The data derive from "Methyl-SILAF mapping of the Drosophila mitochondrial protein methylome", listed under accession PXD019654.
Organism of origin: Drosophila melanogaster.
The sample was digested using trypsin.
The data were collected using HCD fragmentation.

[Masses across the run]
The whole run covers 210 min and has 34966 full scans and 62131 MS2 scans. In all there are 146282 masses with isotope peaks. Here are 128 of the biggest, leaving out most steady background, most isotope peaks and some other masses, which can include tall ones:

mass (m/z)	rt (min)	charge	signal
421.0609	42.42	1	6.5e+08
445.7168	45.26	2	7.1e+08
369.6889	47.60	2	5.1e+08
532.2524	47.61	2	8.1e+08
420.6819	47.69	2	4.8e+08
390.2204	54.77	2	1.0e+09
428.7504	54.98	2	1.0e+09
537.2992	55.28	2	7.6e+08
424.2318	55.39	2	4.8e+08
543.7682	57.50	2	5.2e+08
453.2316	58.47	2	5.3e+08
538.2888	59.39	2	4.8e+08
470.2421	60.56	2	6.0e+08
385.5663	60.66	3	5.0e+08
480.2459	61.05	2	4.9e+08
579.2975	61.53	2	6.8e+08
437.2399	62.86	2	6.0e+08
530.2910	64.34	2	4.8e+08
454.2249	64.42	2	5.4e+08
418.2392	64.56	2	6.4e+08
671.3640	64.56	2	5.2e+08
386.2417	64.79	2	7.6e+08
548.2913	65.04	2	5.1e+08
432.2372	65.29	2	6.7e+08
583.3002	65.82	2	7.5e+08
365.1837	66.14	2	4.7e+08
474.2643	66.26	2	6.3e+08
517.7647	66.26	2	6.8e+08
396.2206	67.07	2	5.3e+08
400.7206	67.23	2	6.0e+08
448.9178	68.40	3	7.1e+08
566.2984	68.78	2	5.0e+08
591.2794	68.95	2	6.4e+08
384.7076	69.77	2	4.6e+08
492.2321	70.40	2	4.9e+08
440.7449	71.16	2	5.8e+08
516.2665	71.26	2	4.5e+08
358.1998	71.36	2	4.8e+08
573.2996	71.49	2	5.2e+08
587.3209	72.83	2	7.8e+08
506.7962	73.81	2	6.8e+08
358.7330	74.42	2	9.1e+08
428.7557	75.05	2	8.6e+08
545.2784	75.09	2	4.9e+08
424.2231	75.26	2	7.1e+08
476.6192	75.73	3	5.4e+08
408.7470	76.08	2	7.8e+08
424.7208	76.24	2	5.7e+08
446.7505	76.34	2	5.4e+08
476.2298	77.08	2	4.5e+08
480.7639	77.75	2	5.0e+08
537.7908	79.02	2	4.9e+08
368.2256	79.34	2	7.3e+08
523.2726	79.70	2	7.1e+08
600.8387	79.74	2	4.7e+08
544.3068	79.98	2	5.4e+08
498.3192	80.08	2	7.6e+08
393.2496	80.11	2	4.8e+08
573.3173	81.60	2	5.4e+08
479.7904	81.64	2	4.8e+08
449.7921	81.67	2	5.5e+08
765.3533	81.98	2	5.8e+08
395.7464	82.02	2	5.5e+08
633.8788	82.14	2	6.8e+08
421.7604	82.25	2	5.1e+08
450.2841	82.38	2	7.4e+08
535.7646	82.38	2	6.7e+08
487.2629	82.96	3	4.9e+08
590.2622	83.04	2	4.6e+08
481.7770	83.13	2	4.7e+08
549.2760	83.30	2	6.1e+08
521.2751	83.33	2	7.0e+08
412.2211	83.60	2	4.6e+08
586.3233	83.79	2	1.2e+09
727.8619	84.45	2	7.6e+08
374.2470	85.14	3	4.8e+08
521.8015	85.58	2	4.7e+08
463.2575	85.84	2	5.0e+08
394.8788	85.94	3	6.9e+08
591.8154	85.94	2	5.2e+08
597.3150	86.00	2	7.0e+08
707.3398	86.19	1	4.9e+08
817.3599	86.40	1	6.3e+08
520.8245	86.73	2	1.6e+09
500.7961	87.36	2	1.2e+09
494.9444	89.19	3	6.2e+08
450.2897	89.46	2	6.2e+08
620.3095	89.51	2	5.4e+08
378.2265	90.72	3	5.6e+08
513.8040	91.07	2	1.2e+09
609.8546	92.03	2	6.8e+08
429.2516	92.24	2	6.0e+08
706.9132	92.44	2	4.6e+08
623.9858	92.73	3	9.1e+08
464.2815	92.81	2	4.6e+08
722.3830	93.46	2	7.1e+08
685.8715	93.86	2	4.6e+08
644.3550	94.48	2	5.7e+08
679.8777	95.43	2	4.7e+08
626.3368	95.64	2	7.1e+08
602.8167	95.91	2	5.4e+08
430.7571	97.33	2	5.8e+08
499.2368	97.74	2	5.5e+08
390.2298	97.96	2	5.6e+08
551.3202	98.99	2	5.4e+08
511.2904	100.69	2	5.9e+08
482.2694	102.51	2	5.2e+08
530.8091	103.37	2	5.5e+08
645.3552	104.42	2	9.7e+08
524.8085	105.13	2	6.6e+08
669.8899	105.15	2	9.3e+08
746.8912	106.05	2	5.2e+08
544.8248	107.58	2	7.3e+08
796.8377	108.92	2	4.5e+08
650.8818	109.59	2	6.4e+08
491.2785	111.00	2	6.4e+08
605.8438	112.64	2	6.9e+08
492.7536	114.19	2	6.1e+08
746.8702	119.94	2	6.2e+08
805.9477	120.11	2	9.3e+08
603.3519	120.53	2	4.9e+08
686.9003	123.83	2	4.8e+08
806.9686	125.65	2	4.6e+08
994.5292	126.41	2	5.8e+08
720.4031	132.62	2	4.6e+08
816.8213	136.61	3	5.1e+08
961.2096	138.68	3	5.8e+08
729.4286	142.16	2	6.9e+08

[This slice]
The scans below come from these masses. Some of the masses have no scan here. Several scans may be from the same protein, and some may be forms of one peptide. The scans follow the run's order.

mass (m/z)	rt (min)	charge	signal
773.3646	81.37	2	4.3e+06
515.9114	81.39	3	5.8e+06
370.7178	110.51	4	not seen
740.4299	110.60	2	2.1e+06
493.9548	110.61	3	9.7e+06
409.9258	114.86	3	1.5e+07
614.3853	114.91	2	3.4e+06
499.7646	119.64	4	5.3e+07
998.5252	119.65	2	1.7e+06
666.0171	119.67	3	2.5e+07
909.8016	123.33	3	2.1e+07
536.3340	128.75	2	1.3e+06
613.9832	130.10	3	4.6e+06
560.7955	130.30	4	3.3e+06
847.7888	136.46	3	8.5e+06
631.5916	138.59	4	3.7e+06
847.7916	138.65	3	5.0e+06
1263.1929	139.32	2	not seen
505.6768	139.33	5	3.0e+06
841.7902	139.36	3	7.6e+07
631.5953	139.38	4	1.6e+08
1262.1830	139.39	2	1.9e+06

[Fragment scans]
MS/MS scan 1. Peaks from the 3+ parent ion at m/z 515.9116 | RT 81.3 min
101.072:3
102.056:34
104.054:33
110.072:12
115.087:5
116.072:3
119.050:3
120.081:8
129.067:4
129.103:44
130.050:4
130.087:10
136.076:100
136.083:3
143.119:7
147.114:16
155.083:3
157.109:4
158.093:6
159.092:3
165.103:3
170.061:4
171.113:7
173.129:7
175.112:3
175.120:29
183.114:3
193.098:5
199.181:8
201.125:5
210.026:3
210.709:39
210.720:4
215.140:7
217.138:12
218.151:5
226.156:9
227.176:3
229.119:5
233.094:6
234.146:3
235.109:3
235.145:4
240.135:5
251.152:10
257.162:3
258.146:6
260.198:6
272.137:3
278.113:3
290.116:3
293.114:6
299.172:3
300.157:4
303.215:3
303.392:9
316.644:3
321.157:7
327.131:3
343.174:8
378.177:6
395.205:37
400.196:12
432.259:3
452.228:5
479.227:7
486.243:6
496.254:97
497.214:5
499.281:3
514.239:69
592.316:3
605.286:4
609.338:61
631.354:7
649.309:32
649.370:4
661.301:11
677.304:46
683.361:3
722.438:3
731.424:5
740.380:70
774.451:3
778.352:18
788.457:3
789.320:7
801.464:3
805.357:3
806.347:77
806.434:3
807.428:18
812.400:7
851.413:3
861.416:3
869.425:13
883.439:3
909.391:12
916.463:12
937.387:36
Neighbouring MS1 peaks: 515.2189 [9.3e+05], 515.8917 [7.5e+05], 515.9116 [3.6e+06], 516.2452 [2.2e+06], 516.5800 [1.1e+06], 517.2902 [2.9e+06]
Annotation:
* 175.120 = y1
* 395.205 = y3
* 496.254 = y4
* 609.338 = y5
* 740.380 = y6
* 869.425 = y7
* 272.137 = b2
* 343.174 = b3
* 400.196 = b4
* 514.239 = b5
* 677.304 = b6
* 806.347 = b7
* 937.387 = b8
* 157.109 = y1-H2O
* 158.093 = y1-NH3
* 321.157 = y2-NH3
* 378.177 = y3-NH3
* 479.227 = y4-NH3
* 592.316 = y5-NH3
* 851.413 = y7-H2O
* 497.214 = b5-NH3
* 789.320 = b7-NH3
* 486.243 = a5
* 649.309 = a6
* 778.352 = a7
* 909.391 = a8
* 101.072 = AG-CO internal
* 129.067 = AG internal
* 215.140 = IT internal
* 278.113 = NY internal
* 293.114 = YE internal
* 102.056 = immonium E
* 104.054 = immonium M
* 136.076 = immonium Y
Peptide: RDAGNYEMITGYR, probability 0.99

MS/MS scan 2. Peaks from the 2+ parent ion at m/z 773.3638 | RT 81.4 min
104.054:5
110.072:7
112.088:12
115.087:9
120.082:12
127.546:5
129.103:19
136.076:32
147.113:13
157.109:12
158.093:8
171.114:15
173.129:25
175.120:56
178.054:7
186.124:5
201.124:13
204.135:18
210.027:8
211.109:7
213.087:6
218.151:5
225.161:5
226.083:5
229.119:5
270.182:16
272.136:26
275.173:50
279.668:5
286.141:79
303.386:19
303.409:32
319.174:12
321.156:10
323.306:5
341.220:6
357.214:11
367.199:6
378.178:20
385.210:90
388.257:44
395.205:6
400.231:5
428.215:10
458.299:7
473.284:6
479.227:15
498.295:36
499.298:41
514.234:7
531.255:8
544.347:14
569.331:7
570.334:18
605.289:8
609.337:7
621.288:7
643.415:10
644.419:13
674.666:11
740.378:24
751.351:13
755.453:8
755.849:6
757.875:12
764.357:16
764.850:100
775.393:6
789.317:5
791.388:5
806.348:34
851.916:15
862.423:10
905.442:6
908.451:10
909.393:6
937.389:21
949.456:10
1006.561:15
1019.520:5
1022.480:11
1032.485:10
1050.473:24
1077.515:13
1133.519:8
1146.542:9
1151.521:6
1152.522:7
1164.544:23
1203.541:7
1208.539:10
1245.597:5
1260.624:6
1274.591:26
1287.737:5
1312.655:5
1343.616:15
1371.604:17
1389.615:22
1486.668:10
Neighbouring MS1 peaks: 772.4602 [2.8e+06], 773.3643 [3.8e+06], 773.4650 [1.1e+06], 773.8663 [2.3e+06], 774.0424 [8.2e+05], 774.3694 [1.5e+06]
Same neutral mass as scan 1, at another charge and at about the same time. Recurring here: scan 1's b2, b5, b7, b8, y1, y3, y5 and y6.
Annotation:
* 175.120 = y1
* 395.205 = y3
* 609.337 = y5
* 740.378 = y6
* 1032.485 = y8
* 1203.541 = y10
* 1274.591 = y11
* 1389.615 = y12
* 272.136 = b2
* 514.234 = b5
* 806.348 = b7
* 937.389 = b8
* 1050.473 = b9
* 1151.521 = b10
* 1208.539 = b11
* 1371.604 = b12
* 157.109 = y1-H2O
* 158.093 = y1-NH3
* 321.156 = y2-NH3
* 378.178 = y3-NH3
* 479.227 = y4-NH3
* 789.317 = b7-NH3
* 1133.519 = b10-H2O
* 909.393 = a8
* 1022.480 = a9
* 1343.616 = a12
* 764.357 = parent-H2O 2+
* 764.850 = parent-NH3 2+
* 104.054 = immonium M
* 112.088 = immonium R-NH3
* 136.076 = immonium Y
* 1152.522 = b10 isotope
Peptide: RDAGNYEMITGYR, probability 0.99

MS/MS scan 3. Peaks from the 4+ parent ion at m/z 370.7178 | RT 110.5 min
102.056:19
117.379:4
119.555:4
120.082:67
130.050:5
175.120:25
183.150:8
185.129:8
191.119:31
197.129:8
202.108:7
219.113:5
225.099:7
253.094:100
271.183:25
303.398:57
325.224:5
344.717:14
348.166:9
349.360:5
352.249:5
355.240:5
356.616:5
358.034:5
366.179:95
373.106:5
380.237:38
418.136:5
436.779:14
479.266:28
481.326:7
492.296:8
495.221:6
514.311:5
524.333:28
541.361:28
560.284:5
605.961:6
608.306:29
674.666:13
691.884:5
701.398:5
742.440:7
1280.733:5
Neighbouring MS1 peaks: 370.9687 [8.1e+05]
Annotation:
* 175.120 = y1
* 541.361 = y4
* 271.183 = y4 2+
* 344.717 = y5 2+
* 380.237 = y6 2+
* 436.779 = y7 2+
* 253.094 = b2
* 366.179 = b3
* 479.266 = b4
* 608.306 = b5
* 524.333 = y4-NH3
* 742.440 = y6-NH3
* 492.296 = y8-H2O 2+
* 348.166 = b3-H2O
* 225.099 = a2
* 185.129 = IA internal
* 191.119 = AF-CO internal
* 219.113 = AF internal
* 102.056 = immonium E
* 120.082 = immonium F
Peptide: DHIIEIAFPLRR, probability 0.99

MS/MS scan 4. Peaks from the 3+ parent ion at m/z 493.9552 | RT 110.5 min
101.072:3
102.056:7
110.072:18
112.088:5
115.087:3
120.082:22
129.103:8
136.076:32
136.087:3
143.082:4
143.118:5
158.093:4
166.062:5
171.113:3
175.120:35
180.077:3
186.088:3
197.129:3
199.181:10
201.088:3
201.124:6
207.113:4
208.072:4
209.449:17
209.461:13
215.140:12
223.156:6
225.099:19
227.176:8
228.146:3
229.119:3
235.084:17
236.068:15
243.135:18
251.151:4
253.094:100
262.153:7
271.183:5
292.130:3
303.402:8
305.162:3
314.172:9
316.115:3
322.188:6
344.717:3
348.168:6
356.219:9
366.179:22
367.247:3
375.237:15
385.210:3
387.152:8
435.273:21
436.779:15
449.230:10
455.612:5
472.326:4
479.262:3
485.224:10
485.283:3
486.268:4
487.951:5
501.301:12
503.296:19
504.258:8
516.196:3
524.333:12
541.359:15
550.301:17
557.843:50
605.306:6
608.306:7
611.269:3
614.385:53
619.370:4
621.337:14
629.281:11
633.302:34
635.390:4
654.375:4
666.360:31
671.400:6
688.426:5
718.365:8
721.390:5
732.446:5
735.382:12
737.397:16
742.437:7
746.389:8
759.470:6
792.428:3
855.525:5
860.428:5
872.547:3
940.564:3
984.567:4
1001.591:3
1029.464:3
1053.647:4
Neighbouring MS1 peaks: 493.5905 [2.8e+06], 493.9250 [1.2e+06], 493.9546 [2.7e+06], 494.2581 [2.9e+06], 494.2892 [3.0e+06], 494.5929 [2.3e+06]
The same neutral mass as scan 3, in a different charge state and at about the same time. The peaks in common include that scan's b3, b4, b5, y1, y4, y4 2+, y5 2+ and y7 2+.
Annotation:
* 175.120 = y1
* 541.359 = y4
* 271.183 = y4 2+
* 688.426 = y5
* 344.717 = y5 2+
* 759.470 = y6
* 872.547 = y7
* 436.779 = y7 2+
* 1001.591 = y8
* 501.301 = y8 2+
* 557.843 = y9 2+
* 614.385 = y10 2+
* 455.612 = y11 3+
* 253.094 = b2
* 366.179 = b3
* 479.262 = b4
* 608.306 = b5
* 721.390 = b6
* 792.428 = b7
* 158.093 = y1-NH3
* 524.333 = y4-NH3
* 671.400 = y5-NH3
* 742.437 = y6-NH3
* 855.525 = y7-NH3
* 984.567 = y8-NH3
* 235.084 = b2-H2O
* 348.168 = b3-H2O
* 225.099 = a2
* 487.951 = parent-H2O 3+
* 199.181 = II-CO internal
* 215.140 = IE-CO internal
* 223.156 = HI-CO internal
* 227.176 = II internal
* 243.135 = IE internal
* 251.151 = HI internal
* 314.172 = EIA internal
* 356.219 = IIE internal
* 367.247 = PLR internal
* 102.056 = immonium E
* 110.072 = immonium H
* 112.088 = immonium R-NH3
* 120.082 = immonium F
Peptide: DHIIEIAFPLRR, probability 0.99

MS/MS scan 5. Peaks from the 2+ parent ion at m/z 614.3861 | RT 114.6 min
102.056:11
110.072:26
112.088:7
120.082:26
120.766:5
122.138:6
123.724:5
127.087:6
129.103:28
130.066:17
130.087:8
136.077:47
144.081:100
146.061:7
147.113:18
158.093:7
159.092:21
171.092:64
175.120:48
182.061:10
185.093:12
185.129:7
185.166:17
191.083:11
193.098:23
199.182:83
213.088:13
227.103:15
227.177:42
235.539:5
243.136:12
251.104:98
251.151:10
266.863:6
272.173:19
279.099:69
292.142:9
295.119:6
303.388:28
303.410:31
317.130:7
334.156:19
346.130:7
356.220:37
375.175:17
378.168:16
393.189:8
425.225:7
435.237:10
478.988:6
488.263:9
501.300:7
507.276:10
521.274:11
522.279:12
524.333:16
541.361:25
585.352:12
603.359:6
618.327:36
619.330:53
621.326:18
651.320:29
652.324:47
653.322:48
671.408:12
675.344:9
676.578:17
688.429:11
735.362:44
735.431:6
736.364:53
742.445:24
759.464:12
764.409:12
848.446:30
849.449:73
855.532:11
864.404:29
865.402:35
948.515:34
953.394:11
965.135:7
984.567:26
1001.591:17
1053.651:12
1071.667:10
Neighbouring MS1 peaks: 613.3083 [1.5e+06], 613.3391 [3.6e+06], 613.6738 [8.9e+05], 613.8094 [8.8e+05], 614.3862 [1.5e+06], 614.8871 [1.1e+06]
Compared with scan 3, this peptide measures about 252.08 Da lighter. Shared peaks include scan 3's y1 and y4. Moved by the same mass: scan 3's b4 to 227.177 (b2 here), b5 to 356.220 (b3 here).
Annotation:
* 175.120 = y1
* 541.361 = y4
* 688.429 = y5
* 759.464 = y6
* 1001.591 = y8
* 501.300 = y8 2+
* 227.177 = b2
* 356.220 = b3
* 1053.651 = b9
* 158.093 = y1-NH3
* 524.333 = y4-NH3
* 671.408 = y5-NH3
* 742.445 = y6-NH3
* 855.532 = y7-NH3
* 984.567 = y8-NH3
* 199.182 = a2
* 102.056 = immonium E
* 112.088 = immonium R-NH3
* 120.082 = immonium F
Peptide: IIEIAFPLRR, probability 0.99

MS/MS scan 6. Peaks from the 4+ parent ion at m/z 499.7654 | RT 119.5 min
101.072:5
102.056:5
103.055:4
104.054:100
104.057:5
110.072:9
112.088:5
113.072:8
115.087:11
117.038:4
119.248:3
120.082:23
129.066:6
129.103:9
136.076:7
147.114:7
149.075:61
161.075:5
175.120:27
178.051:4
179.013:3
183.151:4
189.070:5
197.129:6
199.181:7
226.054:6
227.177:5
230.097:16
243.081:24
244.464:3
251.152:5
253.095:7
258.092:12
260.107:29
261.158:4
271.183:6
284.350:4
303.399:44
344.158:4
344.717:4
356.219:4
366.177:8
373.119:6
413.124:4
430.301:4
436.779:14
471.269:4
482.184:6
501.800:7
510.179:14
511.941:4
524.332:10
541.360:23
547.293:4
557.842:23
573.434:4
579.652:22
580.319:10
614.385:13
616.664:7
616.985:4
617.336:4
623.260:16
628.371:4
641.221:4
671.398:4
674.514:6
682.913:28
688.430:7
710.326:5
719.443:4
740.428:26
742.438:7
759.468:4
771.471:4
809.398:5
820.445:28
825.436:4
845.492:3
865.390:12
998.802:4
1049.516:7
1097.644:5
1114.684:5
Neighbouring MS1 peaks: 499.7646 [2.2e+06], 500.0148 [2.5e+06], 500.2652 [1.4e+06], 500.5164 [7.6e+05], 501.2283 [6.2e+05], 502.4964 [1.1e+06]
Relative to scan 4, this peptide measures about 516.19 Da heavier. Recurring here: scan 4's y4, y4 2+, y5, y5 2+, y6, y7 2+, y9 2+ and y10 2+.
Annotation:
* 175.120 = y1
* 541.360 = y4
* 271.183 = y4 2+
* 688.430 = y5
* 344.717 = y5 2+
* 759.468 = y6
* 436.779 = y7 2+
* 1114.684 = y9
* 557.842 = y9 2+
* 614.385 = y10 2+
* 682.913 = y11 2+
* 740.428 = y12 2+
* 820.445 = y13 2+
* 547.293 = y13 3+
* 579.652 = y14 3+
* 260.107 = b2
* 524.332 = y4-NH3
* 671.398 = y5-NH3
* 742.438 = y6-NH3
* 1097.644 = y9-NH3
* 243.081 = b2-NH3
* 199.181 = II-CO internal
* 227.177 = II internal
* 230.097 = PC[Carbamidomethyl]-CO internal
* 251.152 = HI internal
* 253.095 = DH internal
* 258.092 = PC[Carbamidomethyl] internal
* 356.219 = IIE internal
* 366.177 = DHI internal
* 373.119 = PC[Carbamidomethyl]D internal
* 413.124 = C[Carbamidomethyl]DH internal
* 510.179 = PC[Carbamidomethyl]DH internal
* 623.260 = PC[Carbamidomethyl]DHI internal
* 101.072 = immonium Q
* 102.056 = immonium E
* 104.054 = immonium M
* 110.072 = immonium H
* 112.088 = immonium R-NH3
* 120.082 = immonium F
Peptide: MQPC[Carbamidomethyl]DHIIEIAFPLRR, probability 0.99

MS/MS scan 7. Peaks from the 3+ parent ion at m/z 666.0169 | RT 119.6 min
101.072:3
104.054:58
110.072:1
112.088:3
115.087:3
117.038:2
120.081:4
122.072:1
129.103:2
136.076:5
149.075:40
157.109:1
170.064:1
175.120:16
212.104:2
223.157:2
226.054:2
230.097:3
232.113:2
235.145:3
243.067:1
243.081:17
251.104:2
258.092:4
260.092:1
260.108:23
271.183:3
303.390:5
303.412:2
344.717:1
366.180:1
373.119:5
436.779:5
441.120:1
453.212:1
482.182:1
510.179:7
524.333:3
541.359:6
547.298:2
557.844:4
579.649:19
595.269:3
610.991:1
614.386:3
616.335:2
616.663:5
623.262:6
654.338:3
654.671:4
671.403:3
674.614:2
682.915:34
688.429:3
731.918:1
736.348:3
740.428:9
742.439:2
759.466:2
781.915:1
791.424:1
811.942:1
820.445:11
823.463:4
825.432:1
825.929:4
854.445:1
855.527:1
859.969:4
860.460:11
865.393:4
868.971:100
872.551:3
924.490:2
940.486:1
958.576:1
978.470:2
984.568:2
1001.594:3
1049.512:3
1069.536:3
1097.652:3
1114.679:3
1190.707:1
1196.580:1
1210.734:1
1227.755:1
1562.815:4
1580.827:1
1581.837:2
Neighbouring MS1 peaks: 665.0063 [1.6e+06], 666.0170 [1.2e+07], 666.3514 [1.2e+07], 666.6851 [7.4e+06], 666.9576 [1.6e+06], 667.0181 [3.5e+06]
Same neutral mass as scan 6, at another charge and at about the same time. Recurring here: scan 6's y9, y9 2+, y10 2+, y11 2+, y12 2+, y13 2+, y13 3+ and y14 3+.
Annotation:
* 175.120 = y1
* 541.359 = y4
* 271.183 = y4 2+
* 688.429 = y5
* 344.717 = y5 2+
* 759.466 = y6
* 872.551 = y7
* 436.779 = y7 2+
* 1001.594 = y8
* 1114.679 = y9
* 557.844 = y9 2+
* 1227.755 = y10
* 614.386 = y10 2+
* 682.915 = y11 2+
* 740.428 = y12 2+
* 820.445 = y13 2+
* 547.298 = y13 3+
* 868.971 = y14 2+
* 579.649 = y14 3+
* 260.108 = b2
* 157.109 = y1-H2O
* 524.333 = y4-NH3
* 671.403 = y5-NH3
* 742.439 = y6-NH3
* 855.527 = y7-NH3
* 984.568 = y8-NH3
* 1097.652 = y9-NH3
* 1210.734 = y10-NH3
* 731.918 = y12-NH3 2+
* 859.969 = y14-H2O 2+
* 860.460 = y14-NH3 2+
* 924.490 = y15-NH3 2+
* 243.081 = b2-NH3
* 232.113 = a2
* 230.097 = PC[Carbamidomethyl]-CO internal
* 258.092 = PC[Carbamidomethyl] internal
* 366.180 = DHI internal
* 373.119 = PC[Carbamidomethyl]D internal
* 510.179 = PC[Carbamidomethyl]DH internal
* 623.262 = PC[Carbamidomethyl]DHI internal
* 736.348 = PC[Carbamidomethyl]DHII internal
* 101.072 = immonium Q
* 104.054 = immonium M
* 110.072 = immonium H
* 112.088 = immonium R-NH3
* 120.081 = immonium F
Peptide: MQPC[Carbamidomethyl]DHIIEIAFPLRR, probability 0.99

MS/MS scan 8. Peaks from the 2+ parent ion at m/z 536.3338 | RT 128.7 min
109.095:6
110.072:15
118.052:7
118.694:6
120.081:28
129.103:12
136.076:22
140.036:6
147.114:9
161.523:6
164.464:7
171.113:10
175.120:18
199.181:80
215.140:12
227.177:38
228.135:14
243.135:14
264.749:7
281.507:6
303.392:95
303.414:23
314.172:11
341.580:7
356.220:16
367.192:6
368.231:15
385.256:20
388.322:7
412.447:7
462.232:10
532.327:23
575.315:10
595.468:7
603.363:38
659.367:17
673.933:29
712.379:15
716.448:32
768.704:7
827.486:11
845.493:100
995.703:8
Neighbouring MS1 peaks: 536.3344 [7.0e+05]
Against scan 5, the neutral mass is about 156.10 Da lighter. The peaks in common include scan 5's b2, b3 and y1. Moved by the same mass: that scan's y4 to 385.256 (y3 here), y5 to 532.327 (y4 here), y6 to 603.363 (y5 here), y8 to 845.493 (y7 here).
Annotation:
* 175.120 = y1
* 385.256 = y3
* 532.327 = y4
* 603.363 = y5
* 716.448 = y6
* 845.493 = y7
* 227.177 = b2
* 356.220 = b3
* 368.231 = y3-NH3
* 827.486 = y7-H2O
* 199.181 = a2
* 215.140 = IE-CO internal
* 243.135 = IE internal
* 314.172 = EIA internal
* 120.081 = immonium F
Peptide: IIEIAFPLR, probability 0.99

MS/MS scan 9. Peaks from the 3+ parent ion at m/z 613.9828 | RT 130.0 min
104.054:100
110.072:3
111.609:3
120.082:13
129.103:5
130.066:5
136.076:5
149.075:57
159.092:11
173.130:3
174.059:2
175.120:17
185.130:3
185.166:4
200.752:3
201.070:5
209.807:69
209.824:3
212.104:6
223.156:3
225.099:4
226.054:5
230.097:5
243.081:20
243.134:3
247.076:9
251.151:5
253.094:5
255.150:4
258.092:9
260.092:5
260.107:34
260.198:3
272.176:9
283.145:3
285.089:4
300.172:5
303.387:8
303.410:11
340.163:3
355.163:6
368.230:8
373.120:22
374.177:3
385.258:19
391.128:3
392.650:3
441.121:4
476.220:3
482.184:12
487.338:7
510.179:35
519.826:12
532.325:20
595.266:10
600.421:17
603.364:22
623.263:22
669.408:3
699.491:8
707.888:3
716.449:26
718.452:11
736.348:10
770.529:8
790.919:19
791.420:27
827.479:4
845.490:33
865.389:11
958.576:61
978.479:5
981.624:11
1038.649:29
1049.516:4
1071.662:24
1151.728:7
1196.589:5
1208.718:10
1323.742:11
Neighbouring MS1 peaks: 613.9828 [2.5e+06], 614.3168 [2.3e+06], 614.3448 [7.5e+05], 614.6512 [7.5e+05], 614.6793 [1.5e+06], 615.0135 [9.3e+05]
Against scan 7, this peptide measures about 156.10 Da lighter. Shared peaks include that scan's b2 and y1. Shifted by that mass: scan 7's y4 to 385.258 (y3 here), y5 to 532.325 (y4 here), y6 to 603.364 (y5 here), y7 to 716.449 (y6 here), y8 to 845.490 (y7 here).
Annotation:
* 175.120 = y1
* 385.258 = y3
* 532.325 = y4
* 603.364 = y5
* 716.449 = y6
* 845.490 = y7
* 958.576 = y8
* 1071.662 = y9
* 1208.718 = y10
* 1323.742 = y11
* 790.919 = y13 2+
* 260.107 = b2
* 368.230 = y3-NH3
* 827.479 = y7-H2O
* 243.081 = b2-NH3
* 185.130 = IA internal
* 223.156 = HI-CO internal
* 225.099 = DH-CO internal
* 230.097 = PC[Carbamidomethyl]-CO internal
* 243.134 = IE internal
* 251.151 = HI internal
* 253.094 = DH internal
* 258.092 = PC[Carbamidomethyl] internal
* 373.120 = PC[Carbamidomethyl]D internal
* 510.179 = PC[Carbamidomethyl]DH internal
* 623.263 = PC[Carbamidomethyl]DHI internal
* 736.348 = PC[Carbamidomethyl]DHII internal
* 104.054 = immonium M
* 110.072 = immonium H
* 120.082 = immonium F
* 791.420 = y13 2+ isotope
Peptide: MQPC[Carbamidomethyl]DHIIEIAFPLR, probability 0.99

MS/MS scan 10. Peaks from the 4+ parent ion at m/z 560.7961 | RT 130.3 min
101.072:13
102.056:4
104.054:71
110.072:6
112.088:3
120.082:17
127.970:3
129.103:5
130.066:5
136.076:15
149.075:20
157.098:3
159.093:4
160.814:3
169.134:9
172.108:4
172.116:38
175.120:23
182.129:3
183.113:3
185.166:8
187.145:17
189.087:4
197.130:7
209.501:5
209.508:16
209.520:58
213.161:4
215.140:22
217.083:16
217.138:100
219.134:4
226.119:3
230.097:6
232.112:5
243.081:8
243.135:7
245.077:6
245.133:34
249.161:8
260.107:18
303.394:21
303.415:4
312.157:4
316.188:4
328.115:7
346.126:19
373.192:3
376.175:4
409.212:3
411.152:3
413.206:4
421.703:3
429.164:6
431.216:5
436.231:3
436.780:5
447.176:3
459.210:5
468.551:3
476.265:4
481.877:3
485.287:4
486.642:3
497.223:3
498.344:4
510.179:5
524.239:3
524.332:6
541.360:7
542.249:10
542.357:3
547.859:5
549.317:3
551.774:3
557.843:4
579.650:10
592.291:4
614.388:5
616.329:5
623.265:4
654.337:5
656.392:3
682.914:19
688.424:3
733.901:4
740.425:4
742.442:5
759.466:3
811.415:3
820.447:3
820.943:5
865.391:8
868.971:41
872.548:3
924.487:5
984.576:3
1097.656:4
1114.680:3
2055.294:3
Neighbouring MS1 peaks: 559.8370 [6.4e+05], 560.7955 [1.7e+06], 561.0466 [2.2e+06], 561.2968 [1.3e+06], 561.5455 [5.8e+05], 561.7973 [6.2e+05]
Relative to scan 6, this peptide measures about 244.12 Da heavier. Recurring here: scan 6's y7 2+, y9, y9 2+, y10 2+, y11 2+, y12 2+, y13 2+ and y14 3+.
Annotation:
* 175.120 = y1
* 541.360 = y4
* 688.424 = y5
* 759.466 = y6
* 872.548 = y7
* 436.780 = y7 2+
* 1114.680 = y9
* 557.843 = y9 2+
* 614.388 = y10 2+
* 682.914 = y11 2+
* 740.425 = y12 2+
* 820.447 = y13 2+
* 868.971 = y14 2+
* 579.650 = y14 3+
* 245.133 = b2
* 376.175 = b3
* 524.332 = y4-NH3
* 742.442 = y6-NH3
* 984.576 = y8-NH3
* 1097.656 = y9-NH3
* 924.487 = y15-NH3 2+
* 217.138 = a2
* 215.140 = IE-CO internal
* 226.119 = QP internal
* 232.112 = MQ-CO internal
* 243.135 = IE internal
* 260.107 = MQ internal
* 373.192 = LMQ internal
* 510.179 = PC[Carbamidomethyl]DH internal
* 623.265 = PC[Carbamidomethyl]DHI internal
* 101.072 = immonium Q
* 102.056 = immonium E
* 104.054 = immonium M
* 110.072 = immonium H
* 112.088 = immonium R-NH3
* 120.082 = immonium F
* 820.943 = y13 2+ isotope
Peptide: MLMQPC[Carbamidomethyl]DHIIEIAFPLRR, probability 0.99

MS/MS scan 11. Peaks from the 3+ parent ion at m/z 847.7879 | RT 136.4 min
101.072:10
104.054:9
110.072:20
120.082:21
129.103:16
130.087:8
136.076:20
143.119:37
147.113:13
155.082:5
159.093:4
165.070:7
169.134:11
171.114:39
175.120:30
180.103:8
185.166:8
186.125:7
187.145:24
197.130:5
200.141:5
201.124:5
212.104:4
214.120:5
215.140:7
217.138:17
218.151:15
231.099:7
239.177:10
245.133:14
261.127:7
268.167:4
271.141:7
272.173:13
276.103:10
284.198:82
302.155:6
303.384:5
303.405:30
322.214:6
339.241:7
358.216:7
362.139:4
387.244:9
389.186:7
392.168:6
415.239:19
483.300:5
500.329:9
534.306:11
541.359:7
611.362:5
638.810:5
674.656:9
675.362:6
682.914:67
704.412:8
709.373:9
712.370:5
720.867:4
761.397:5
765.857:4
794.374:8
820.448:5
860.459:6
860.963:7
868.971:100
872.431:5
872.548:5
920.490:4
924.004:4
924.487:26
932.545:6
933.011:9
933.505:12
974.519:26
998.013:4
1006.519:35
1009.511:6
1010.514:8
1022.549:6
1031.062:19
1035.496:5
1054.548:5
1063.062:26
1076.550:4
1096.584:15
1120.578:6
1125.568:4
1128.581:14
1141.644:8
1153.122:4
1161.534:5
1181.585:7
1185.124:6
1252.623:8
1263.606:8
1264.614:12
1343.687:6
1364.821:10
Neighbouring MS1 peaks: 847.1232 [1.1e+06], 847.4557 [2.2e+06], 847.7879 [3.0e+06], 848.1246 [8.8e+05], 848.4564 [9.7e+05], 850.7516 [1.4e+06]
Annotation:
* 175.120 = y1
* 541.359 = y4
* 872.548 = y7
* 1364.821 = y11
* 682.914 = y11 2+
* 820.448 = y13 2+
* 868.971 = y14 2+
* 1006.519 = y16 2+
* 1063.062 = y17 2+
* 1128.581 = y18 2+
* 1185.124 = y19 2+
* 171.114 = b2
* 284.198 = b3
* 415.239 = b4
* 675.362 = b6
* 860.459 = y14-NH3 2+
* 924.004 = y15-H2O 2+
* 924.487 = y15-NH3 2+
* 974.519 = y16-CH4SO 2+
* 998.013 = y16-NH3 2+
* 1031.062 = y17-CH4SO 2+
* 1054.548 = y17-NH3 2+
* 1096.584 = y18-CH4SO 2+
* 1153.122 = y19-CH4SO 2+
* 611.362 = b6-CH4SO
* 143.119 = a2
* 387.244 = a4
* 217.138 = LM-CO internal
* 245.133 = LM internal
* 261.127 = LM[Oxidation] internal
* 276.103 = M[Oxidation]Q internal
* 358.216 = ILM internal
* 389.186 = LM[Oxidation]Q internal
* 392.168 = MLM[Oxidation] internal
* 101.072 = immonium Q
* 104.054 = immonium M
* 110.072 = immonium H
* 120.082 = immonium F
* 860.963 = y14-NH3 2+ isotope
Peptide: GILMLM[Oxidation]QPC[Carbamidomethyl]DHIIEIAFPLRR picked at isotope +2, probability 0.99

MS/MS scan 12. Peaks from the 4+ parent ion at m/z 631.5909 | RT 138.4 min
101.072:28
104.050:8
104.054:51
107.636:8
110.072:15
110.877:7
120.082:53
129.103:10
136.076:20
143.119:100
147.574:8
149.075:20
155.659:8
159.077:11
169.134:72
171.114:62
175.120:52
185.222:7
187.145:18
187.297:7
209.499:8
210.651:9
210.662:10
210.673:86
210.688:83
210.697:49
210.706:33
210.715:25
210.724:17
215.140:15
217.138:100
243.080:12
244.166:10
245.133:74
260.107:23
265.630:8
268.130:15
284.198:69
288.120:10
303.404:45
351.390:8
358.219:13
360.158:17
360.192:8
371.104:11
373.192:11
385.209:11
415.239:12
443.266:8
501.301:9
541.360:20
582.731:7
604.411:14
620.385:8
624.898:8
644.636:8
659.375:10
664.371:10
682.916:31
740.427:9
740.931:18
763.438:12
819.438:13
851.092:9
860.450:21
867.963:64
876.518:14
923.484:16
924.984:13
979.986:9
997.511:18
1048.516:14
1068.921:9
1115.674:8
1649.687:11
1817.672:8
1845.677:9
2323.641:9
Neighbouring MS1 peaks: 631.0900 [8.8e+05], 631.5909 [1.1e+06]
Compared with scan 10, this peptide measures about 283.18 Da heavier. Recurring here: that scan's y1, y4, y11 2+ and y12 2+.
Annotation:
* 175.120 = y1
* 541.360 = y4
* 501.301 = y8 2+
* 682.916 = y11 2+
* 740.427 = y12 2+
* 171.114 = b2
* 284.198 = b3
* 415.239 = b4
* 143.119 = a2
* 358.219 = ILM internal
* 373.192 = LMQ internal
* 101.072 = immonium Q
* 104.054 = immonium M
* 110.072 = immonium H
* 120.082 = immonium F
Peptide: GILMLMQPC[Carbamidomethyl]DHIIEIAFPLRR, probability 0.90

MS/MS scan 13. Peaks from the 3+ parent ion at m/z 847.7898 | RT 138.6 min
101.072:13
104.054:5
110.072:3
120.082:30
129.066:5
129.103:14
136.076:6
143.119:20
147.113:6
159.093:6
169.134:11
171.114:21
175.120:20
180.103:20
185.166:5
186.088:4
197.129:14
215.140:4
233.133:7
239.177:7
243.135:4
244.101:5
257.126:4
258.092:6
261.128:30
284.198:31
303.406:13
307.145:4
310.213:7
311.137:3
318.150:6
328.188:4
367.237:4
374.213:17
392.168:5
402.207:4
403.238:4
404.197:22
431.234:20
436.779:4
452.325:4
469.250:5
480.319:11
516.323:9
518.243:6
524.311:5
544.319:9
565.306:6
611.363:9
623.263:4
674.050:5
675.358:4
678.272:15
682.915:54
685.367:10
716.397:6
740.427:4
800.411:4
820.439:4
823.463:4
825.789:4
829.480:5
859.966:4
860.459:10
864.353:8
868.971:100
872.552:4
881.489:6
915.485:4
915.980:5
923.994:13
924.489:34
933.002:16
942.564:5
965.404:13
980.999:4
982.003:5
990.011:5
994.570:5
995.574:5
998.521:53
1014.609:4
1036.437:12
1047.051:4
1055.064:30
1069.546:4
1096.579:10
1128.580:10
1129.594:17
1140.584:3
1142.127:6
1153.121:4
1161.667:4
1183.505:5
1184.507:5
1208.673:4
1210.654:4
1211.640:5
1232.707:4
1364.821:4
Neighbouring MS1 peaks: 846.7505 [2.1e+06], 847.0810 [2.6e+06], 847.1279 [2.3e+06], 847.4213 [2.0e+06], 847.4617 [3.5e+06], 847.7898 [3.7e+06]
Annotation:
* 175.120 = y1
* 872.552 = y7
* 436.779 = y7 2+
* 1364.821 = y11
* 682.915 = y11 2+
* 740.427 = y12 2+
* 820.439 = y13 2+
* 868.971 = y14 2+
* 933.002 = y15 2+
* 998.521 = y16 2+
* 1055.064 = y17 2+
* 1128.580 = y18 2+
* 171.114 = b2
* 284.198 = b3
* 431.234 = b4
* 544.319 = b5
* 675.358 = b6
* 859.966 = y14-H2O 2+
* 860.459 = y14-NH3 2+
* 923.994 = y15-H2O 2+
* 924.489 = y15-NH3 2+
* 990.011 = y16-NH3 2+
* 1096.579 = y18-CH4SO 2+
* 367.237 = b4-CH4SO
* 480.319 = b5-CH4SO
* 611.363 = b6-CH4SO
* 143.119 = a2
* 403.238 = a4
* 516.323 = a5
* 825.789 = parent-CH4SO 3+
* 215.140 = IE-CO internal
* 233.133 = LM[Oxidation]-CO internal
* 243.135 = IE internal
* 258.092 = PC[Carbamidomethyl] internal
* 261.128 = LM[Oxidation] internal
* 374.213 = ILM[Oxidation] internal
* 392.168 = M[Oxidation]LM internal
* 623.263 = PC[Carbamidomethyl]DHI internal
* 101.072 = immonium Q
* 104.054 = immonium M
* 110.072 = immonium H
* 120.082 = immonium F
Peptide: GILM[Oxidation]LMQPC[Carbamidomethyl]DHIIEIAFPLRR picked at isotope +2, probability 0.99

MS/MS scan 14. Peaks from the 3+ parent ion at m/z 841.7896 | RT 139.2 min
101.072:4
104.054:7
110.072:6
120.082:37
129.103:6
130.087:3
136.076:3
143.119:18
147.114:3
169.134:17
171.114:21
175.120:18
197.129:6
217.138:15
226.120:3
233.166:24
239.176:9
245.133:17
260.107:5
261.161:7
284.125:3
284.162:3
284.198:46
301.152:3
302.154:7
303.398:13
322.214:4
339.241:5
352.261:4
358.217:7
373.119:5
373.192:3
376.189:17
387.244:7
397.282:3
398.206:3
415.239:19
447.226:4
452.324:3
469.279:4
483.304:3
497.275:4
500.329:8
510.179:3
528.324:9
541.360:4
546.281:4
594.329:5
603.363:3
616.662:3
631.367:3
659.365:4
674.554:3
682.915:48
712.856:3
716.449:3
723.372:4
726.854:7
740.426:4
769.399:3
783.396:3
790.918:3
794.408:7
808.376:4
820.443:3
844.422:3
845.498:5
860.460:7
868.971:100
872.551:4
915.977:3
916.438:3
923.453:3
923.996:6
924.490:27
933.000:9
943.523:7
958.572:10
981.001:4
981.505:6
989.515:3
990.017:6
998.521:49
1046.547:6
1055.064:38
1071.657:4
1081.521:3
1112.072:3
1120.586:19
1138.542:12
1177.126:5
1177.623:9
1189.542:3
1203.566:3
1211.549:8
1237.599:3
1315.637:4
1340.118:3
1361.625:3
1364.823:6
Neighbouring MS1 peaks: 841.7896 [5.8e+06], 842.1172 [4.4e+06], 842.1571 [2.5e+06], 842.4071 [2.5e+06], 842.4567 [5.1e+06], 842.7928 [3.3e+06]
The same neutral mass as scan 12, at another charge. The peaks in common include scan 12's b2, b3, b4, y1, y4, y11 2+ and y12 2+.
Annotation:
* 175.120 = y1
* 541.360 = y4
* 872.551 = y7
* 1364.823 = y11
* 682.915 = y11 2+
* 740.426 = y12 2+
* 820.443 = y13 2+
* 868.971 = y14 2+
* 933.000 = y15 2+
* 998.521 = y16 2+
* 1055.064 = y17 2+
* 1120.586 = y18 2+
* 1177.126 = y19 2+
* 171.114 = b2
* 284.198 = b3
* 415.239 = b4
* 528.324 = b5
* 659.365 = b6
* 860.460 = y14-NH3 2+
* 923.996 = y15-H2O 2+
* 924.490 = y15-NH3 2+
* 989.515 = y16-H2O 2+
* 1046.547 = y17-NH3 2+
* 1112.072 = y18-NH3 2+
* 143.119 = a2
* 387.244 = a4
* 500.329 = a5
* 631.367 = a6
* 217.138 = LM-CO internal
* 226.120 = QP internal
* 245.133 = LM internal
* 260.107 = MQ internal
* 358.217 = ILM internal
* 373.119 = PC[Carbamidomethyl]D internal
* 373.192 = LMQ internal
* 510.179 = PC[Carbamidomethyl]DH internal
* 101.072 = immonium Q
* 104.054 = immonium M
* 110.072 = immonium H
* 120.082 = immonium F
* 990.017 = y16-H2O 2+ isotope
* 1177.623 = y19 2+ isotope
Peptide: GILMLMQPC[Carbamidomethyl]DHIIEIAFPLRR, probability 0.99

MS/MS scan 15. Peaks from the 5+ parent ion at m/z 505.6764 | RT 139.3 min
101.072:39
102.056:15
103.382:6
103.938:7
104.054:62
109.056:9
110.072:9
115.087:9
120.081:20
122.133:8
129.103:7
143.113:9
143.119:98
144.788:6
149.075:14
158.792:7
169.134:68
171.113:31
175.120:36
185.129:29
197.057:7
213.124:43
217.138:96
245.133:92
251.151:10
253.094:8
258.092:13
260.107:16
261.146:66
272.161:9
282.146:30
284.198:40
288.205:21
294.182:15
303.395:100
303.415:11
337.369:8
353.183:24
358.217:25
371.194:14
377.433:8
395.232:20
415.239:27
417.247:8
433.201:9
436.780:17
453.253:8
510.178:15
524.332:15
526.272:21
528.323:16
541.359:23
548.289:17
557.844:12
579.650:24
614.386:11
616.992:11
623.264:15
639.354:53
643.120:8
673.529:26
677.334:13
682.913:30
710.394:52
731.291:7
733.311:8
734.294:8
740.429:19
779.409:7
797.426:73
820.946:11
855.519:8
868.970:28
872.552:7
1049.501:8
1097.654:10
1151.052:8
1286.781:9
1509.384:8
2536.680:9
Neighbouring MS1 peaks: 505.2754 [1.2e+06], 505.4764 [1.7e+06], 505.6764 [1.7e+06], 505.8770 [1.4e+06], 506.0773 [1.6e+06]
Annotation:
* 175.120 = y1
* 541.359 = y4
* 872.552 = y7
* 436.780 = y7 2+
* 557.844 = y9 2+
* 614.386 = y10 2+
* 682.913 = y11 2+
* 740.429 = y12 2+
* 868.970 = y14 2+
* 579.650 = y14 3+
* 171.113 = b2
* 284.198 = b3
* 415.239 = b4
* 528.323 = b5
* 524.332 = y4-NH3
* 855.519 = y7-NH3
* 1097.654 = y9-NH3
* 143.119 = a2
* 358.217 = ILM internal
* 510.178 = PC[Carbamidomethyl]DH internal
* 623.264 = PC[Carbamidomethyl]DHI internal
* 101.072 = immonium Q
* 102.056 = immonium E
* 104.054 = immonium M
* 110.072 = immonium H
* 120.081 = immonium F
Peptide: GILMLMQPC[Carbamidomethyl]DHIIEIAFPLRR picked at isotope +1, probability 0.98

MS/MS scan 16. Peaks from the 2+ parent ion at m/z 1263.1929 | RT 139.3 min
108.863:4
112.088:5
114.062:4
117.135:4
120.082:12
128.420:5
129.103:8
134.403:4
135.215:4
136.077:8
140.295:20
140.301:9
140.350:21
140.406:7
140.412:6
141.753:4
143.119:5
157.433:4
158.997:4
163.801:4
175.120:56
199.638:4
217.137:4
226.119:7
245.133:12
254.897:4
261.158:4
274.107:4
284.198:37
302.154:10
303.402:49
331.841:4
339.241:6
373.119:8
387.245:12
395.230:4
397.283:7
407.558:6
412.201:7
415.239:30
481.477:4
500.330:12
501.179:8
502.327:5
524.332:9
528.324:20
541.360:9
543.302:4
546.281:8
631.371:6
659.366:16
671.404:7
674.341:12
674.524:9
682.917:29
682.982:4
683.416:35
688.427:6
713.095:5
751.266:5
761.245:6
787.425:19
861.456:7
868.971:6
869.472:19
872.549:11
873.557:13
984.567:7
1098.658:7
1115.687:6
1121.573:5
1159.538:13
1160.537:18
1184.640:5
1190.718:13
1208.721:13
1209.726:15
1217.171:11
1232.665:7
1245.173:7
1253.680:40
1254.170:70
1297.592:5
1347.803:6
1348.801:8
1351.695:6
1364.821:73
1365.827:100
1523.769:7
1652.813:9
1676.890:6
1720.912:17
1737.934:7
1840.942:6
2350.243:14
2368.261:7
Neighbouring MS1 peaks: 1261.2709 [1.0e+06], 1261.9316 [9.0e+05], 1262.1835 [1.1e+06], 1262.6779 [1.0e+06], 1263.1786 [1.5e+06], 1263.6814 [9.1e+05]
Annotation:
* 175.120 = y1
* 541.360 = y4
* 688.427 = y5
* 872.549 = y7
* 1364.821 = y11
* 682.917 = y11 2+
* 868.971 = y14 2+
* 284.198 = b3
* 415.239 = b4
* 528.324 = b5
* 659.366 = b6
* 787.425 = b7
* 1159.538 = b10
* 524.332 = y4-NH3
* 671.404 = y5-NH3
* 984.567 = y8-NH3
* 1347.803 = y11-NH3
* 143.119 = a2
* 387.245 = a4
* 500.330 = a5
* 631.371 = a6
* 373.119 = PC[Carbamidomethyl]D internal
* 501.179 = QPC[Carbamidomethyl]D internal
* 112.088 = immonium R-NH3
* 120.082 = immonium F
* 683.416 = y11 2+ isotope
* 869.472 = y14 2+ isotope
* 873.557 = y7 isotope
* 1160.537 = b10 isotope
* 1348.801 = y11-NH3 isotope
* 1365.827 = y11 isotope
Peptide: GILMLMQPC[Carbamidomethyl]DHIIEIAFPLRR picked at isotope +2, probability 0.90

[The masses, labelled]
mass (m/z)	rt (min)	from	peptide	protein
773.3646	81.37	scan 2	RDAGNYEMITGYR	Gdh
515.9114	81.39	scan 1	RDAGNYEMITGYR	Gdh
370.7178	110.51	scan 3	DHIIEIAFPLRR	Gdh
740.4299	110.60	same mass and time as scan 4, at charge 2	DHIIEIAFPLRR	Gdh
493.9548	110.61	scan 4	DHIIEIAFPLRR	Gdh
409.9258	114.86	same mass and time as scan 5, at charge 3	IIEIAFPLRR	Gdh
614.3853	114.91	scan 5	IIEIAFPLRR	Gdh
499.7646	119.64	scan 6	MQPC[Carbamidomethyl]DHIIEIAFPLRR	Gdh
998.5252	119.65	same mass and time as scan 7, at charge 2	MQPC[Carbamidomethyl]DHIIEIAFPLRR	Gdh
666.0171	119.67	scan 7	MQPC[Carbamidomethyl]DHIIEIAFPLRR	Gdh
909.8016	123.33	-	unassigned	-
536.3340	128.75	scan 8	IIEIAFPLR	Gdh
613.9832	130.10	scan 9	MQPC[Carbamidomethyl]DHIIEIAFPLR	Gdh
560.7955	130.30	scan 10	MLMQPC[Carbamidomethyl]DHIIEIAFPLRR	Gdh
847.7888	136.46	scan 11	GILMLM[Oxidation]QPC[Carbamidomethyl]DHIIEIAFPLRR picked at isotope +2	Gdh
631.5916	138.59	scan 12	GILMLMQPC[Carbamidomethyl]DHIIEIAFPLRR	Gdh
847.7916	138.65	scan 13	GILM[Oxidation]LMQPC[Carbamidomethyl]DHIIEIAFPLRR picked at isotope +2	Gdh
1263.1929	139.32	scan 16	GILMLMQPC[Carbamidomethyl]DHIIEIAFPLRR picked at isotope +2	Gdh
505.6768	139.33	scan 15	GILMLMQPC[Carbamidomethyl]DHIIEIAFPLRR picked at isotope +1	Gdh
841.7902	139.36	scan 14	GILMLMQPC[Carbamidomethyl]DHIIEIAFPLRR	Gdh
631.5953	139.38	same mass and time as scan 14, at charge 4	GILMLMQPC[Carbamidomethyl]DHIIEIAFPLRR	Gdh
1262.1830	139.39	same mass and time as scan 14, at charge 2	GILMLMQPC[Carbamidomethyl]DHIIEIAFPLRR	Gdh

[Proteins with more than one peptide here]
- Scans 1, 2, 3, 4, 5, 6, 7, 8, 9, 10, 11, 12, 13, 14, 15 and 16: 8 peptides of Glutamate dehydrogenase, mitochondrial (Gdh, P54385). These scans cover residues 95-127 of its 562 residues.